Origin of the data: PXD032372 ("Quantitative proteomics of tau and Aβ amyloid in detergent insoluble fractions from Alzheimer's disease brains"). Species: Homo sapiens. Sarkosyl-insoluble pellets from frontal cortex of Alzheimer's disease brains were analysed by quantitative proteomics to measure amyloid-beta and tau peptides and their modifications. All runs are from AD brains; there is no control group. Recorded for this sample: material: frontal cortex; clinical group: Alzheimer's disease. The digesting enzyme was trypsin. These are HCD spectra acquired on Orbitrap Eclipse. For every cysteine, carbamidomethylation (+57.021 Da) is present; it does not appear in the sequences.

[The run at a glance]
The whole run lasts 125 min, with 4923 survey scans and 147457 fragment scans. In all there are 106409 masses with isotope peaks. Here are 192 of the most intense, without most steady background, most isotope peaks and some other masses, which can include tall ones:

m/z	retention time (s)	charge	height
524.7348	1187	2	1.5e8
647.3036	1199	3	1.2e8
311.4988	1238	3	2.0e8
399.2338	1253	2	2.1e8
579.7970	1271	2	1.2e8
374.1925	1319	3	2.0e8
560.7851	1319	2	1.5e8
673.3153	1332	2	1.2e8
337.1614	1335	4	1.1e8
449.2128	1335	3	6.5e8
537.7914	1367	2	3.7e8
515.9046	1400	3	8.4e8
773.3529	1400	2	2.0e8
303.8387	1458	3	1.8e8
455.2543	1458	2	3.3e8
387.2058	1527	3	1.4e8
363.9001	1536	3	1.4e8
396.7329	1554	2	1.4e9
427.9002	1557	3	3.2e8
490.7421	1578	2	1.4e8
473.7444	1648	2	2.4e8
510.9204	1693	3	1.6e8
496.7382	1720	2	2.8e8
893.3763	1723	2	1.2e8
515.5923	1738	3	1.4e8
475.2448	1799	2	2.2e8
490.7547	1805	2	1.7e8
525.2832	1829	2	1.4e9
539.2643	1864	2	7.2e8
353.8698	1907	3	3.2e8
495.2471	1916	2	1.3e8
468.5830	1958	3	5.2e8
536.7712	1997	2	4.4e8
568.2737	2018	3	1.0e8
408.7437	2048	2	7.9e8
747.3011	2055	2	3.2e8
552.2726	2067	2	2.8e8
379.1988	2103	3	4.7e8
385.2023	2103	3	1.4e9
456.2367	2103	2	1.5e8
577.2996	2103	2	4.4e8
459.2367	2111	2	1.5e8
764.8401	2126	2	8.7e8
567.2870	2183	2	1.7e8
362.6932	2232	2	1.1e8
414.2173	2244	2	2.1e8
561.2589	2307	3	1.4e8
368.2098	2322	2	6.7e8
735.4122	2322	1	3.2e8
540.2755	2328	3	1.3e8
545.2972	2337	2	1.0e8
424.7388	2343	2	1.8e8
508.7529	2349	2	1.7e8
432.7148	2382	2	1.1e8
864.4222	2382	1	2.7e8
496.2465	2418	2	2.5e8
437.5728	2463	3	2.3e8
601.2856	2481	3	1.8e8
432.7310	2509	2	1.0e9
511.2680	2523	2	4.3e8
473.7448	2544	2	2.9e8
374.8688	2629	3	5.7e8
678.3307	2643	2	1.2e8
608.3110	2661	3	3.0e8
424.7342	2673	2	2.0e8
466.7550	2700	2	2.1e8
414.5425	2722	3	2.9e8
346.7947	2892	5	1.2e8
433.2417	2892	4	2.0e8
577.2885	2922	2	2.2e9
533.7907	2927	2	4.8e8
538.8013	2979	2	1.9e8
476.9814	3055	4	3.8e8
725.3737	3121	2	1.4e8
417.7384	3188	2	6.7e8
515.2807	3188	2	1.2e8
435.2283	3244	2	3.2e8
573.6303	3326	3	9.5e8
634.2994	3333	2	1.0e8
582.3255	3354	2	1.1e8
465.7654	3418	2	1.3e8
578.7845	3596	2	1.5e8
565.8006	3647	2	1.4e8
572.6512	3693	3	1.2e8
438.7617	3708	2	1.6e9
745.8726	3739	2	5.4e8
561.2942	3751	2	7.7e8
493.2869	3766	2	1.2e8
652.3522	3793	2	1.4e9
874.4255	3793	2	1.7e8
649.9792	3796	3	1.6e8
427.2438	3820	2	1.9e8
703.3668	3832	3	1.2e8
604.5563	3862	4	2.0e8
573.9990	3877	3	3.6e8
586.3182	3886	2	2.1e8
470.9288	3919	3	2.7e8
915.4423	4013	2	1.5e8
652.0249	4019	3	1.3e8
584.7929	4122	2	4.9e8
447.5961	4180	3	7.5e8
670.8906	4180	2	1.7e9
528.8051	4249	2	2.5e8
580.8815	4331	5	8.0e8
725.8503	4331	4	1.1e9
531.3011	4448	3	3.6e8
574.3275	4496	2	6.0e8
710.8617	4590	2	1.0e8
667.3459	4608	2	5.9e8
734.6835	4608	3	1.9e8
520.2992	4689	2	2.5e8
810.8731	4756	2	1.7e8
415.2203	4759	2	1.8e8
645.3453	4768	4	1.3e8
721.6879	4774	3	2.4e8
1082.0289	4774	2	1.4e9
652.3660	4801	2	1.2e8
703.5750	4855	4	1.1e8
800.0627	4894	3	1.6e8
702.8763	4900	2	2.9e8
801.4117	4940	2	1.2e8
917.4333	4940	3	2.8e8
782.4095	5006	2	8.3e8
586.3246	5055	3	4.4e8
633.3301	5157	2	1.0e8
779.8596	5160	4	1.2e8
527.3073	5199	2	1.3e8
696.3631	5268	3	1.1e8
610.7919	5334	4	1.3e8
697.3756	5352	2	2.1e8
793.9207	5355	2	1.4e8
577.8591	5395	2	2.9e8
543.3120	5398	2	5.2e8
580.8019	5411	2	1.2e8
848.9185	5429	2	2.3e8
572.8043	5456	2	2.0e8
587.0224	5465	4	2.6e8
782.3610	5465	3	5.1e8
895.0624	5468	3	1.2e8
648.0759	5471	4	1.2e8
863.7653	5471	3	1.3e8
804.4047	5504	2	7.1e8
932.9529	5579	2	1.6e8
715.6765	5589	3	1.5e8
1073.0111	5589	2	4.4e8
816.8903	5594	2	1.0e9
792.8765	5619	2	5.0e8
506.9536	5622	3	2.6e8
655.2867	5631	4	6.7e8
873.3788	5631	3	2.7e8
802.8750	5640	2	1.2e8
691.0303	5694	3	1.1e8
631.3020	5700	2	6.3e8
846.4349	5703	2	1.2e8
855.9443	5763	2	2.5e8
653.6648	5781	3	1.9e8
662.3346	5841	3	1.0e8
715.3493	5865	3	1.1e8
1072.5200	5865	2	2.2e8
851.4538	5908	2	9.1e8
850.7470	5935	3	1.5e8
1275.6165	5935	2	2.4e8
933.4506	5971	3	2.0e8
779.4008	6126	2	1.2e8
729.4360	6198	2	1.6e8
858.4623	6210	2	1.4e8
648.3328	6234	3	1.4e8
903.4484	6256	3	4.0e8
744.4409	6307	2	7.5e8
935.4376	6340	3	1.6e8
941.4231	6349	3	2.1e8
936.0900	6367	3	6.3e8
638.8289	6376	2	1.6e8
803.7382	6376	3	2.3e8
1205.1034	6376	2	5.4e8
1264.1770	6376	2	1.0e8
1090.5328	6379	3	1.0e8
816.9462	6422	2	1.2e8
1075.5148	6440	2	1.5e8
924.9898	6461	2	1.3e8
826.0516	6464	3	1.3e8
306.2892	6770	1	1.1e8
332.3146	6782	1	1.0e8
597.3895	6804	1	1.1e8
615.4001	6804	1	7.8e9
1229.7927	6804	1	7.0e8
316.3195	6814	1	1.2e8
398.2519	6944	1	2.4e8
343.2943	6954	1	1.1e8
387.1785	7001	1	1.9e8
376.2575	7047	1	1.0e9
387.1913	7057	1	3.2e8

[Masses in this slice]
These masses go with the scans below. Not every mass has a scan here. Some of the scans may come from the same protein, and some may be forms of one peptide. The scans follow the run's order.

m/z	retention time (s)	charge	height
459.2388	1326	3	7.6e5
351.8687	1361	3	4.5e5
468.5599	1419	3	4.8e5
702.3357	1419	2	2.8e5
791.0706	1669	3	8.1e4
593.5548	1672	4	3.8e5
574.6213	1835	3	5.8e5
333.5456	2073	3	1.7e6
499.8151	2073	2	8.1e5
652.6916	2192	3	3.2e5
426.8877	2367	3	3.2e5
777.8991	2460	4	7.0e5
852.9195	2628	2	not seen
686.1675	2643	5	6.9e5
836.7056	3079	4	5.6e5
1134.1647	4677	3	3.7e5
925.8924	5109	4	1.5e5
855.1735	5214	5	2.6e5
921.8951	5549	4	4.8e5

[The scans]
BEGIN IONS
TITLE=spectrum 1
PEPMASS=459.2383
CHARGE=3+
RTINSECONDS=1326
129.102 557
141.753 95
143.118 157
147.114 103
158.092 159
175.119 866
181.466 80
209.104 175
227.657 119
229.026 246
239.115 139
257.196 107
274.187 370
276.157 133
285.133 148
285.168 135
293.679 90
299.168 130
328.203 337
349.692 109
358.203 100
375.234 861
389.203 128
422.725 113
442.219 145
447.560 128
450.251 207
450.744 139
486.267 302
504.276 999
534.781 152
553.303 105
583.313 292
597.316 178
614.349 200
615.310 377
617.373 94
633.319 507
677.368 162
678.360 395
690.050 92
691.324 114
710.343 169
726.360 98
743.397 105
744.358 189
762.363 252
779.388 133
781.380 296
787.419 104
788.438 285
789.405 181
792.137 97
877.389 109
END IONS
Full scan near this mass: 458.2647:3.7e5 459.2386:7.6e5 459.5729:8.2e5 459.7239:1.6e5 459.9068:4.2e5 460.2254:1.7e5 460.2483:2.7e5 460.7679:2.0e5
Call: KKELDEEESIR
Confidence in the match: 99%
Source protein: KIF-binding protein (KIFBP, Q96EK5)
Interpreted peaks:
- b2^2+, 129.102
- y1-NH3, 158.092
- y1, 175.119
- b2, 257.196
- b5-NH3^2+, 299.168
- y3, 375.234
- y4-H2O, 486.267
- y4, 504.276
- b5-NH3, 597.316
- b5, 614.349
- y5-H2O, 615.310
- y5, 633.319
- b6-NH3, 726.360
- b6, 743.397
- y6-H2O, 744.358
- y6, 762.363
- y7, 877.389

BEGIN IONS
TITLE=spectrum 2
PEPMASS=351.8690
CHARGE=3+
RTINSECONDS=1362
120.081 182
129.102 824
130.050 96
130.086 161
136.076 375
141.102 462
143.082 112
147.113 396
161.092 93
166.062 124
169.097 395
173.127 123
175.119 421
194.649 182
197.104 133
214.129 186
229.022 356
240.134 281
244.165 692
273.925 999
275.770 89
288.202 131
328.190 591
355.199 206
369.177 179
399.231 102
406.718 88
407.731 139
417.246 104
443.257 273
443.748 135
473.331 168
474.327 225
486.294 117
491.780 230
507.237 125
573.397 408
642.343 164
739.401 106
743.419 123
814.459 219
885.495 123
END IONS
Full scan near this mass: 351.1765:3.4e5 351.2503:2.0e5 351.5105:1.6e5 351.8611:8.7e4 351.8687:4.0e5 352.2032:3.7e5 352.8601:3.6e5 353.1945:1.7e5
Call: APAAEKLEPK
Confidence in the match: 99%
Source protein: Protein piccolo (PCLO, Q9Y6V0)
Interpreted peaks:
- y1-H2O, 129.102
- y1-NH3, 130.086
- a2, 141.102
- y1, 147.113
- b2, 169.097
- b3, 240.134
- y2, 244.165
- y9^3+, 328.190
- y3-H2O, 355.199
- int PAAE, 369.177
- y7-NH3^2+, 399.231
- y7^2+, 407.731
- y8^2+, 443.257
- y4, 486.294
- y9^2+, 491.780
- y6, 743.419
- y7, 814.459
- y8, 885.495

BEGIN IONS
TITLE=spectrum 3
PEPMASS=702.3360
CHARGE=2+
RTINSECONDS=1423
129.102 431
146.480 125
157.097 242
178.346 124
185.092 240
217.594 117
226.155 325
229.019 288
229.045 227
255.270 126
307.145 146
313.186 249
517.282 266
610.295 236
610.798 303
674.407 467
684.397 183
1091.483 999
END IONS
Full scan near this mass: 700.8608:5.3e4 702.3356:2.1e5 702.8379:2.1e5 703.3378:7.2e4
Call: SPKPESTCPLCK
Confidence in the match: 90%
Source protein: Protein piccolo (PCLO, Q9Y6V0)
Interpreted peaks:
- y1-H2O, 129.102
- a2, 157.097
- b2, 185.092
- int PK, 226.155
- y2, 307.145
- b3, 313.186
- y4, 517.282
- y10^2+, 610.295
- y10^2+ M+1, 610.798
- y9, 1091.483

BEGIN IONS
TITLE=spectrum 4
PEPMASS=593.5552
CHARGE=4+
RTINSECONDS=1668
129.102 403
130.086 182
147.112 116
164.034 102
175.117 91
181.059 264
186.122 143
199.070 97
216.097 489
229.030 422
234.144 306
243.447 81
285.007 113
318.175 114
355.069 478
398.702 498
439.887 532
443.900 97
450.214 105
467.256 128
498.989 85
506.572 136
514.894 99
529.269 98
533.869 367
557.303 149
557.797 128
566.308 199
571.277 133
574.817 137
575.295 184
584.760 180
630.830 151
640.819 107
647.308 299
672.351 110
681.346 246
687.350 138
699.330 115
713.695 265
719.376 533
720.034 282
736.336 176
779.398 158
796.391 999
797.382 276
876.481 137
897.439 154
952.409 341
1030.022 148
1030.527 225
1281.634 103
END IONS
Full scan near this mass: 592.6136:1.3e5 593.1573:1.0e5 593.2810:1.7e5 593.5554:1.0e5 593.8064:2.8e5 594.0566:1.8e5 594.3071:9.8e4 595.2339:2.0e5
Call: SQPPGTGKPIQGPTQTPQTDHAK
Confidence in the match: 90%
Source protein: Protein piccolo (PCLO, Q9Y6V0)
Interpreted peaks:
- y1-H2O, 129.102
- y1-NH3, 130.086
- y1, 147.112
- b2-NH3, 199.070
- b2, 216.097
- y7^2+, 398.702
- y5, 571.277
- b12^2+, 574.817
- y12^2+, 640.819
- y6, 699.330
- y21^3+, 719.376
- b16-H2O^2+, 779.398
- y7, 796.391
- y8, 897.439
- y20^2+, 1030.022
- y20^2+ M+1, 1030.527

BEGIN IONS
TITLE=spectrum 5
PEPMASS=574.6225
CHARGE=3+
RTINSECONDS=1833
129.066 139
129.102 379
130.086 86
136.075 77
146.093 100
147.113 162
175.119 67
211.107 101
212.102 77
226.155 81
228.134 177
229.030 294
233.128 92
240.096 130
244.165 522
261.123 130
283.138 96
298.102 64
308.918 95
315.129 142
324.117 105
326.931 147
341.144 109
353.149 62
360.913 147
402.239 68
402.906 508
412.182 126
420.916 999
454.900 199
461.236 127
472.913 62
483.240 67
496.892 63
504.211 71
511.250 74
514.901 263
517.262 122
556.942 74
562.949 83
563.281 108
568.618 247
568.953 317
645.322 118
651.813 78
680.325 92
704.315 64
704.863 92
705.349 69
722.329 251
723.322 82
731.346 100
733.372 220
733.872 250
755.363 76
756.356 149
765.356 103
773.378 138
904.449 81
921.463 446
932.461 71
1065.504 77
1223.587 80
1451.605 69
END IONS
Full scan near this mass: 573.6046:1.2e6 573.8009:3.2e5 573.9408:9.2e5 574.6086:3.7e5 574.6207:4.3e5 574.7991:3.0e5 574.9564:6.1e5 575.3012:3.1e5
Call: QQGPGRDPLQQDGTPK
Confidence in the match: 99%
Source protein: Protein piccolo (PCLO, Q9Y6V0)
Interpreted peaks:
- y1-H2O, 129.102
- y1-NH3, 130.086
- y1, 147.113
- int GPG, 212.102
- y2-H2O, 226.155
- b2-NH3, 240.096
- y2, 244.165
- int QGP, 283.138
- y4, 402.239
- y5, 517.262
- p-H2O^3+, 568.618
- p-NH3^3+, 568.953
- y6, 645.322
- b12-H2O^2+, 651.813
- b13-H2O^2+, 680.325
- y13^2+, 704.863
- b7-NH3, 722.329
- b14-NH3^2+, 731.346
- y14^2+, 733.372
- y14^2+ M+1, 733.872
- y7-H2O, 755.363
- y7-NH3, 756.356
- y7, 773.378
- b9-NH3, 932.461

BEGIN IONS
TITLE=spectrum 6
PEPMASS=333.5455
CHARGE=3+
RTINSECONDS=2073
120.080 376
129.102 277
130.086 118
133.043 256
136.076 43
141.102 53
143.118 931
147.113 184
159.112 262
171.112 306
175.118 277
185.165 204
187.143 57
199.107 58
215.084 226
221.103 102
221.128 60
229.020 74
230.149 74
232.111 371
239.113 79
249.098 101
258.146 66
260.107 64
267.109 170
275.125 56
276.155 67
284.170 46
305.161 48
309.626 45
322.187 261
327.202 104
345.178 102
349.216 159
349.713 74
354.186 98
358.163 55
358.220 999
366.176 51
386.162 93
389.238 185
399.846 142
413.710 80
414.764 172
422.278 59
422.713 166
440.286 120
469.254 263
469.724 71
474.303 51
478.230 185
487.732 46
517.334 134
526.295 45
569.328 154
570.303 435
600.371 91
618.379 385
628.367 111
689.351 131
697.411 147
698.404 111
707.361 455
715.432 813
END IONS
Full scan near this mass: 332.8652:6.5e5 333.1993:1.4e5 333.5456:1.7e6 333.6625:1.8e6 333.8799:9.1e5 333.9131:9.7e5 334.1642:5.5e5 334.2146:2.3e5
Call: AVLPTKLEK
Confidence in the match: 99%
Source protein: Protein piccolo (PCLO, Q9Y6V0)
Interpreted peaks:
- y1-H2O, 129.102
- y1-NH3, 130.086
- a2, 143.118
- y1, 147.113
- b2, 171.112
- int PT, 199.107
- int TK, 230.149
- y2-H2O, 258.146
- y2, 276.155
- int PTK, 327.202
- y6-H2O^2+, 349.216
- y6^2+, 358.220
- y3, 389.238
- y7^2+, 414.764
- int LPTK, 440.286
- y4, 517.334
- int PTKLE, 569.328
- y5-H2O, 600.371
- y5, 618.379
- y6-NH3, 698.404
- y6, 715.432

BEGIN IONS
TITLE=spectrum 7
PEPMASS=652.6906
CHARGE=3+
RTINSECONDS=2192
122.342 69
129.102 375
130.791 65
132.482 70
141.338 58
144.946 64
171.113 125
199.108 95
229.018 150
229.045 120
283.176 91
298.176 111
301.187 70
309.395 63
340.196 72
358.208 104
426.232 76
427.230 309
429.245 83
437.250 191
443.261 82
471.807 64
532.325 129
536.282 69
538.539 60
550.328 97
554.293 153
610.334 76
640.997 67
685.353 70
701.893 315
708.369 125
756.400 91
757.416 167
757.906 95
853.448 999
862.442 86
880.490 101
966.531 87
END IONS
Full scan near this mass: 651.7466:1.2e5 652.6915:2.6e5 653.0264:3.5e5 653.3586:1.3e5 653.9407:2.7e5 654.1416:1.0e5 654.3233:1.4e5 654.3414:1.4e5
Call: TPVQQPGPGKIPAQQAGPGK
Confidence in the match: 99%
Source protein: Protein piccolo (PCLO, Q9Y6V0)
Interpreted peaks:
- y1-H2O, 129.102
- a2, 171.113
- b2, 199.108
- y3-H2O, 283.176
- b3, 298.176
- y3, 301.187
- y4-H2O, 340.196
- y4, 358.208
- b4, 426.232
- y9^2+, 427.230
- y5, 429.245
- int PGPGK, 437.250
- b5-H2O, 536.282
- b5, 554.293
- y7, 685.353
- y15^2+, 701.893
- b7, 708.369
- y8, 756.400
- y16-NH3^2+, 757.416
- y9, 853.448
- b9, 862.442
- y10, 966.531

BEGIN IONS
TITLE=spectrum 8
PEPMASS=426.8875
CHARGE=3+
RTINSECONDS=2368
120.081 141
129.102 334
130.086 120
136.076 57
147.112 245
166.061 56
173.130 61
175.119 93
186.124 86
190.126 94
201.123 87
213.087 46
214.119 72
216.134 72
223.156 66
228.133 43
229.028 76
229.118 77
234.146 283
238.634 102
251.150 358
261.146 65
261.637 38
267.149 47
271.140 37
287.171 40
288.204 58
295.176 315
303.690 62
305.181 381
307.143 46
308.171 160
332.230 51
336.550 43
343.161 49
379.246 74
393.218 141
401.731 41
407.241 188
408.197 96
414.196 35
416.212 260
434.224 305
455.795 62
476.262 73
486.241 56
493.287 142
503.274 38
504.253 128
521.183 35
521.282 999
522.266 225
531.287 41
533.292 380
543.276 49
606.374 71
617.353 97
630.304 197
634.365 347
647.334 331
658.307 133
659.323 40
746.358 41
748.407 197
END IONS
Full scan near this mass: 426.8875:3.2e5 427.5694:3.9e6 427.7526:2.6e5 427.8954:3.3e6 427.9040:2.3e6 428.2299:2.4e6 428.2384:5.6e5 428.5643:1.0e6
Call: LSSSKENLDASK
Confidence in the match: 99%
Source protein: Ubiquitin carboxyl-terminal hydrolase 32 (USP32, Q8NFA0)
Interpreted peaks:
- y1-H2O, 129.102
- y1-NH3, 130.086
- y1, 147.112
- a2, 173.130
- b2, 201.123
- y2-H2O, 216.134
- y2, 234.146
- y5^2+, 267.149
- y3-H2O, 287.171
- y3, 305.181
- int NLD, 343.161
- int NLDA, 414.196
- b5, 503.274
- y5, 533.292
- y6-NH3, 630.304
- y6, 647.334
- b7, 746.358

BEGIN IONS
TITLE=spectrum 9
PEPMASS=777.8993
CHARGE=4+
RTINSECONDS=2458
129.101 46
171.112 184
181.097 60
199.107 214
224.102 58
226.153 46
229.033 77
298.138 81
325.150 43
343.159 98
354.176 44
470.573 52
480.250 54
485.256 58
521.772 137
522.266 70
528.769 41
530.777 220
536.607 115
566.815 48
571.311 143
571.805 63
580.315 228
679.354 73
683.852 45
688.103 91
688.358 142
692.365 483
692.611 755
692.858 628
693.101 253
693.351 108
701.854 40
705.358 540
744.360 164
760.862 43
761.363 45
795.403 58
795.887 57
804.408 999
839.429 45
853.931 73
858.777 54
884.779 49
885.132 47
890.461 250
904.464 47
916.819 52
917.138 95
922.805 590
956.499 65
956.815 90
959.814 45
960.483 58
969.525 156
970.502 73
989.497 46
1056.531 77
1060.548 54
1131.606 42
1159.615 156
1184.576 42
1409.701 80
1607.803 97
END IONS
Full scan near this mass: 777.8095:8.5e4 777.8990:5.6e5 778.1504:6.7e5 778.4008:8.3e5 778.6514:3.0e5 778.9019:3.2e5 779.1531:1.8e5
Call: GSPTPPGPRPTAGQTVPTPQQSPKPQEQSR
Confidence in the match: 90%
Source protein: Protein piccolo (PCLO, Q9Y6V0)
Interpreted peaks:
- int PT-CO, 171.112
- int PT-H2O, 181.097
- int PT, 199.107
- b3-H2O, 224.102
- int PK, 226.153
- b4-H2O, 325.150
- b4, 343.159
- int PQQ, 354.176
- y12^3+, 470.573
- y8^2+, 485.256
- y9^2+, 528.769
- y14^3+, 536.607
- int PRPTAG, 580.315
- b15-H2O^2+, 692.858
- b15^2+, 701.854
- y12^2+, 705.358
- y6, 744.360
- y14-H2O^2+, 795.403
- y14-NH3^2+, 795.887
- y14^2+, 804.408
- y15^2+, 853.931
- y25^3+, 890.461
- y16^2+, 904.464
- y26^3+, 922.805
- y27^3+, 956.499
- y9, 1056.531
- y12, 1409.701
- y14, 1607.803

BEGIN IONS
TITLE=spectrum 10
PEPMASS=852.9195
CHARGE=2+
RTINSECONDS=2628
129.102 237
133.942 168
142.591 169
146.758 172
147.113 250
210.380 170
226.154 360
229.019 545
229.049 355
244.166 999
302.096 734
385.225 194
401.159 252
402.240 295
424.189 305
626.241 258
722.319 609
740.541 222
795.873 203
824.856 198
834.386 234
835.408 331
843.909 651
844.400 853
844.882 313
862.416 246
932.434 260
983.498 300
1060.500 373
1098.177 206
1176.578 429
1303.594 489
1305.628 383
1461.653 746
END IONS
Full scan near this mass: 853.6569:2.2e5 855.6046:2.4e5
Relative to scan 5, this peptide measures about 17.02 Da lighter. Shared peaks include scan 5's y1, y2 and y4.
Call: [Gln->pyro-Glu]-QQGPGRDPLQQDGTPK
Confidence in the match: 90%
Source protein: Protein piccolo (PCLO, Q9Y6V0)
Interpreted peaks:
- y1-H2O, 129.102
- y1, 147.113
- y2-H2O, 226.154
- y2, 244.166
- y4, 402.240
- b7, 722.319
- p-H2O^2+, 843.909
- p-NH3^2+, 844.400
- y9, 983.498
- b10, 1060.500
- b12, 1303.594
- b14, 1461.653

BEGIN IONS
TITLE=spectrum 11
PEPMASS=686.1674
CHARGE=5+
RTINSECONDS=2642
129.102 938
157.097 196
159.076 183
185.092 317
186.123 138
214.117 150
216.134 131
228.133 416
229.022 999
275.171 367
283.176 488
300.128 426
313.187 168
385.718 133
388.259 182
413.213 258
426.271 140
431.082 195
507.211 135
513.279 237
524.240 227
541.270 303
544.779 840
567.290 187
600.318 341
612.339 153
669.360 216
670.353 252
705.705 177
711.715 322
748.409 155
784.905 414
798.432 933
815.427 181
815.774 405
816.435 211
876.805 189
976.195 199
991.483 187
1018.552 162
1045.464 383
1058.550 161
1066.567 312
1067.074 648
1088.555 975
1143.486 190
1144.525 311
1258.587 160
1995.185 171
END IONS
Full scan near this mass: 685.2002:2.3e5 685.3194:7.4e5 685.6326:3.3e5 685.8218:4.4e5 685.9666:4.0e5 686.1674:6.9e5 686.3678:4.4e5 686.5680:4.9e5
Call: GESVKPSLPSPSKPPIQQPTPGKPPAQQPGHEK via the M+1 peak
Confidence in the match: 90%
Source protein: Protein piccolo (PCLO, Q9Y6V0)
Interpreted peaks:
- y1-H2O, 129.102
- a2, 159.076
- int PGK, 283.176
- int KPS, 313.187
- y3, 413.213
- int KPSL, 426.271
- y10^2+, 544.779
- y5, 567.290
- y11-NH3^2+, 600.318
- y15^2+, 784.905
- b8, 798.432
- y23^3+, 815.427
- y25^3+, 876.805
- y9, 991.483
- y29^3+, 1018.552
- y20^2+, 1066.567
- y20^2+ M+1, 1067.074
- y10, 1088.555

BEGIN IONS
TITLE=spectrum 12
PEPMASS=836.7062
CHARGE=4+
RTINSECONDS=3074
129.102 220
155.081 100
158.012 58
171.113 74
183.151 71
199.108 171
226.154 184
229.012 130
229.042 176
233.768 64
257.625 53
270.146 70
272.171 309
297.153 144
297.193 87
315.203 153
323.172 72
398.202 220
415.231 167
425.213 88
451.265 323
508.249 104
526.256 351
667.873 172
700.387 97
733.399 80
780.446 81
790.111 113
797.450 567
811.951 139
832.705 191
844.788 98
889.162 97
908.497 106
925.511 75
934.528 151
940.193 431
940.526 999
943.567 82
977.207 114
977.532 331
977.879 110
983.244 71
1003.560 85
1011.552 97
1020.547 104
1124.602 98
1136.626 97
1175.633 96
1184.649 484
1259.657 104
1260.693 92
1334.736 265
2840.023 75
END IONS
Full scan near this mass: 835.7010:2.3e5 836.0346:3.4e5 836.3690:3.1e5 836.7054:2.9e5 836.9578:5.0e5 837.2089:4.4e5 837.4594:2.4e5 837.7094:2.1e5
Call: TPAQQPGPAKPPTQQVGTPKPLAQQPGLQSPAK
Confidence in the match: 90%
Source protein: Protein piccolo (PCLO, Q9Y6V0)
Interpreted peaks:
- y1-H2O, 129.102
- int PG, 155.081
- a2, 171.113
- b2, 199.108
- int KP, 226.154
- b3, 270.146
- int PAQ, 297.153
- y3-H2O, 297.193
- y3, 315.203
- int PGPA, 323.172
- b4, 398.202
- int PAQQ, 425.213
- int PGPAK, 451.265
- b5-H2O, 508.249
- b5, 526.256
- y13^2+, 667.873
- y7, 700.387
- y15^2+, 780.446
- y23^3+, 790.111
- y8, 797.450
- y9, 925.511
- y28^3+, 940.193
- y28^3+ M+1, 940.526
- y11, 1124.602
- y23-H2O^2+, 1175.633
- y23^2+, 1184.649
- y13, 1334.736

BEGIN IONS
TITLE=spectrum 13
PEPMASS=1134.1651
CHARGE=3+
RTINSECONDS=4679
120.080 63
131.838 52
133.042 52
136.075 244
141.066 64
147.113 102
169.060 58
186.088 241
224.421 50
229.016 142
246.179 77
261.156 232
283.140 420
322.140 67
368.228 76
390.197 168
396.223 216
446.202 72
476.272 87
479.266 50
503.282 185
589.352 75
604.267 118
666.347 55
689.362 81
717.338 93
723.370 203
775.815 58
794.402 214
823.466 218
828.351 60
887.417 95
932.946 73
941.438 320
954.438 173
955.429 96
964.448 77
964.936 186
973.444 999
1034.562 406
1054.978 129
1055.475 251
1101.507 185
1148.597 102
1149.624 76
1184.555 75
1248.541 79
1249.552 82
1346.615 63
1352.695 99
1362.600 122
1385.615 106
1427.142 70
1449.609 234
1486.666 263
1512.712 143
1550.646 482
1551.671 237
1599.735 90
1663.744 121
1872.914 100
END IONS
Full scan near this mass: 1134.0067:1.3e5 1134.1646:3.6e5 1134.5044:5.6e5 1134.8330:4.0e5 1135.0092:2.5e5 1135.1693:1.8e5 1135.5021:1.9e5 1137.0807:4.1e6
Call: ANFNTCTECQTTVCSLCGFNPNPHLTEVK via the M+1 peak
Confidence in the match: 85%
Source protein: Protein piccolo (PCLO, Q9Y6V0)
Interpreted peaks:
- imm(F), 120.080
- imm(C(cam)), 133.042
- y1, 147.113
- b2-NH3, 169.060
- b2, 186.088
- y2, 246.179
- y4, 476.272
- y5, 589.352
- y7, 823.466
- y9, 1034.562
- y10, 1148.597
- y23^2+, 1346.615
- y12, 1352.695
- y13, 1512.712

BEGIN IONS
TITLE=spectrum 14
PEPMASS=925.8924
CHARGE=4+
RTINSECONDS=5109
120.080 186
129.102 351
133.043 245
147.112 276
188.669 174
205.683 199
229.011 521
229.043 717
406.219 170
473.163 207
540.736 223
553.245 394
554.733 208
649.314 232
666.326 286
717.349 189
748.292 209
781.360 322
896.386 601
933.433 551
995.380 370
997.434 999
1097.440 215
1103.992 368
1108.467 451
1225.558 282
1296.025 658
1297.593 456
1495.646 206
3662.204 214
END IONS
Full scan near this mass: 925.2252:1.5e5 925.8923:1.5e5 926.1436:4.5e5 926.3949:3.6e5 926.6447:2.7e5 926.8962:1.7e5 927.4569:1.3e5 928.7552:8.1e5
Call: DDQNPHSSNICNISCDKFLDDDLTDDIM[Oxidation]CVK
Confidence in the match: 90%
Source protein: Alpha-lactalbumin (LALBA, P00711, Bos taurus), a common contaminant
Interpreted peaks:
- imm(F), 120.080
- y1-H2O, 129.102
- imm(C(cam)), 133.043
- y1, 147.112
- y3, 406.219
- b4, 473.163
- y4, 553.245
- b10^2+, 554.733
- y5-NH3, 649.314
- y5, 666.326
- y6, 781.360
- y7, 896.386
- y8-CH4SO, 933.433
- b9, 995.380
- y8, 997.434
- b10, 1108.467
- y10, 1225.558
- b22^2+, 1296.025
- b13, 1495.646

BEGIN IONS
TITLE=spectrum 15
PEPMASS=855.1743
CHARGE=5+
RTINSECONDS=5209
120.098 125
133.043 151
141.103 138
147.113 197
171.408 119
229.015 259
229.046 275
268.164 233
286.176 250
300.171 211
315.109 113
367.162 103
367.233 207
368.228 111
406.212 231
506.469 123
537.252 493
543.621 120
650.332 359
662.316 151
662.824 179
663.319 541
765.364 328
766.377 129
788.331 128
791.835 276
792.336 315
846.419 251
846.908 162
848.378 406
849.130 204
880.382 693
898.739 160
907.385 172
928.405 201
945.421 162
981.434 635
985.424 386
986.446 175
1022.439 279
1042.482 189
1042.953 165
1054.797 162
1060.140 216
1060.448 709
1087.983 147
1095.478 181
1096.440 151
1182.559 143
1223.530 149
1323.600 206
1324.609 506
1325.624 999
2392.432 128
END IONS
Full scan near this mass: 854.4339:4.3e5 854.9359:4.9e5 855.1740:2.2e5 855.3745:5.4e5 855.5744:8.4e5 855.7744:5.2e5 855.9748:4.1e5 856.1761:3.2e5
Call: IWCKDDQNPHSSNICNISCDKFLDDDLTDDIMCVK
Confidence in the match: 90%
Source protein: Alpha-lactalbumin (LALBA, P00711, Bos taurus), a common contaminant
Interpreted peaks:
- imm(C(cam)), 133.043
- y1, 147.113
- b2, 300.171
- y3, 406.212
- y4, 537.252
- y5, 650.332
- y6, 765.364
- b13^2+, 791.835
- b13^2+ M+1, 792.336
- b14^2+, 848.378
- y7, 880.382
- b22^3+, 907.385
- b15^2+, 928.405
- y8, 981.434
- b16^2+, 985.424
- y17-H2O^2+, 1042.953
- b8, 1060.448
- y18^2+, 1095.478

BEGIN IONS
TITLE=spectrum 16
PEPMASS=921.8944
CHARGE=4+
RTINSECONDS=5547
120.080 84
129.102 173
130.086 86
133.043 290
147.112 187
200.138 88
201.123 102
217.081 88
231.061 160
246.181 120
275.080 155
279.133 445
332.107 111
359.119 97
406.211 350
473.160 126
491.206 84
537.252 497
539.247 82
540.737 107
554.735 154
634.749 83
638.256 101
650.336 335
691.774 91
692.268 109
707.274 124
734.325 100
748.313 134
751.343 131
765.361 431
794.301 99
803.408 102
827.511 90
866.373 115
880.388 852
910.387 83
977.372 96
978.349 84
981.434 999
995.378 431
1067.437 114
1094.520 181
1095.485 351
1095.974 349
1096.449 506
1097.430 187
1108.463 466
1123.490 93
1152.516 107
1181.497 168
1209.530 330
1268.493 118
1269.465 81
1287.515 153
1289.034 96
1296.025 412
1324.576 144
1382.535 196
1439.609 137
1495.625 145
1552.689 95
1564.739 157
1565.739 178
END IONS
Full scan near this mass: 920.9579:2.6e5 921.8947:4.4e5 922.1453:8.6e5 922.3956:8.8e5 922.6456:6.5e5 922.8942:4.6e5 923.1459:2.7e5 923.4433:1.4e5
Relative to scan 14, the neutral mass is about 15.99 Da lighter. Shared peaks include scan 14's b4, b9, b10, b10^2+, b13, b22^2+, y1 and y3. Shifted by that mass: that scan's y4 to 537.252, y5 to 650.336, y6 to 765.361, y7 to 880.388, y8 to 981.434.
Call: DDQNPHSSNICNISCDKFLDDDLTDDIMCVK
Confidence in the match: 99%
Source protein: Alpha-lactalbumin (LALBA, P00711, Bos taurus), a common contaminant
Interpreted peaks:
- imm(F), 120.080
- y1-H2O, 129.102
- y1-NH3, 130.086
- imm(C(cam)), 133.043
- y1, 147.112
- int IS, 201.123
- int TD, 217.081
- b2, 231.061
- y2, 246.181
- int CN, 275.080
- int TDD, 332.107
- b3, 359.119
- y3, 406.211
- b4, 473.160
- y4, 537.252
- y9-NH3^2+, 539.247
- b10^2+, 554.735
- b11^2+, 634.749
- y5, 650.336
- b12^2+, 691.774
- b6, 707.274
- b13^2+, 748.313
- y6, 765.361
- b7, 794.301
- y7, 880.388
- b9-H2O, 977.372
- b9-NH3, 978.349
- y8, 981.434
- b9, 995.378
- y9, 1094.520
- b10, 1108.463
- b19^2+, 1123.490
- b11, 1268.493
- b22-NH3^2+, 1287.515
- b22^2+, 1296.025
- y11, 1324.576
- b12, 1382.535
- y12, 1439.609
- b13, 1495.625
- y13, 1552.689

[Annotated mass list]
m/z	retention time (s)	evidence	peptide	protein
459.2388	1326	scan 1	KKELDEEESIR	KIFBP
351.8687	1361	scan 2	APAAEKLEPK	PCLO
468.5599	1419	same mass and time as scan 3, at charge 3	SPKPESTCPLCK	PCLO
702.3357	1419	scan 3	SPKPESTCPLCK	PCLO
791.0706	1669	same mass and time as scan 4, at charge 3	SQPPGTGKPIQGPTQTPQTDHAK	PCLO
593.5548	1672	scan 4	SQPPGTGKPIQGPTQTPQTDHAK	PCLO
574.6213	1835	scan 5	QQGPGRDPLQQDGTPK	PCLO
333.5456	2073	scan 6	AVLPTKLEK	PCLO
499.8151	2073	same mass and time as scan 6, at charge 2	AVLPTKLEK	PCLO
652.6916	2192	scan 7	TPVQQPGPGKIPAQQAGPGK	PCLO
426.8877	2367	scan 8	LSSSKENLDASK	USP32
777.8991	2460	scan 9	GSPTPPGPRPTAGQTVPTPQQSPKPQEQSR	PCLO
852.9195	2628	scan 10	[Gln->pyro-Glu]-QQGPGRDPLQQDGTPK	PCLO
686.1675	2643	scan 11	GESVKPSLPSPSKPPIQQPTPGKPPAQQPGHEK via the M+1 peak	PCLO
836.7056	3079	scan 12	TPAQQPGPAKPPTQQVGTPKPLAQQPGLQSPAK	PCLO
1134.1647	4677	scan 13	ANFNTCTECQTTVCSLCGFNPNPHLTEVK via the M+1 peak	PCLO
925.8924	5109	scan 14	DDQNPHSSNICNISCDKFLDDDLTDDIM[Oxidation]CVK	LALBA of Bos taurus, a contaminant
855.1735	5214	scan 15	IWCKDDQNPHSSNICNISCDKFLDDDLTDDIMCVK	LALBA of Bos taurus, a contaminant
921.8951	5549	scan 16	DDQNPHSSNICNISCDKFLDDDLTDDIMCVK	LALBA of Bos taurus, a contaminant

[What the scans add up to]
- Scans 2, 3, 4, 5, 6, 7, 9, 10, 11, 12 and 13: 10 peptides of Protein piccolo (PCLO, Q9Y6V0). These scans cover residues 222-237, 249-271, 291-323, 400-432, 439-458, 605-633, 874-903, 1002-1011 and 1043-1063 of its 5142 residues.
- Scans 14, 15 and 16: 2 peptides of Alpha-lactalbumin (LALBA, P00711, Bos taurus), a common contaminant. These scans cover residues 78-112 of its 142 residues.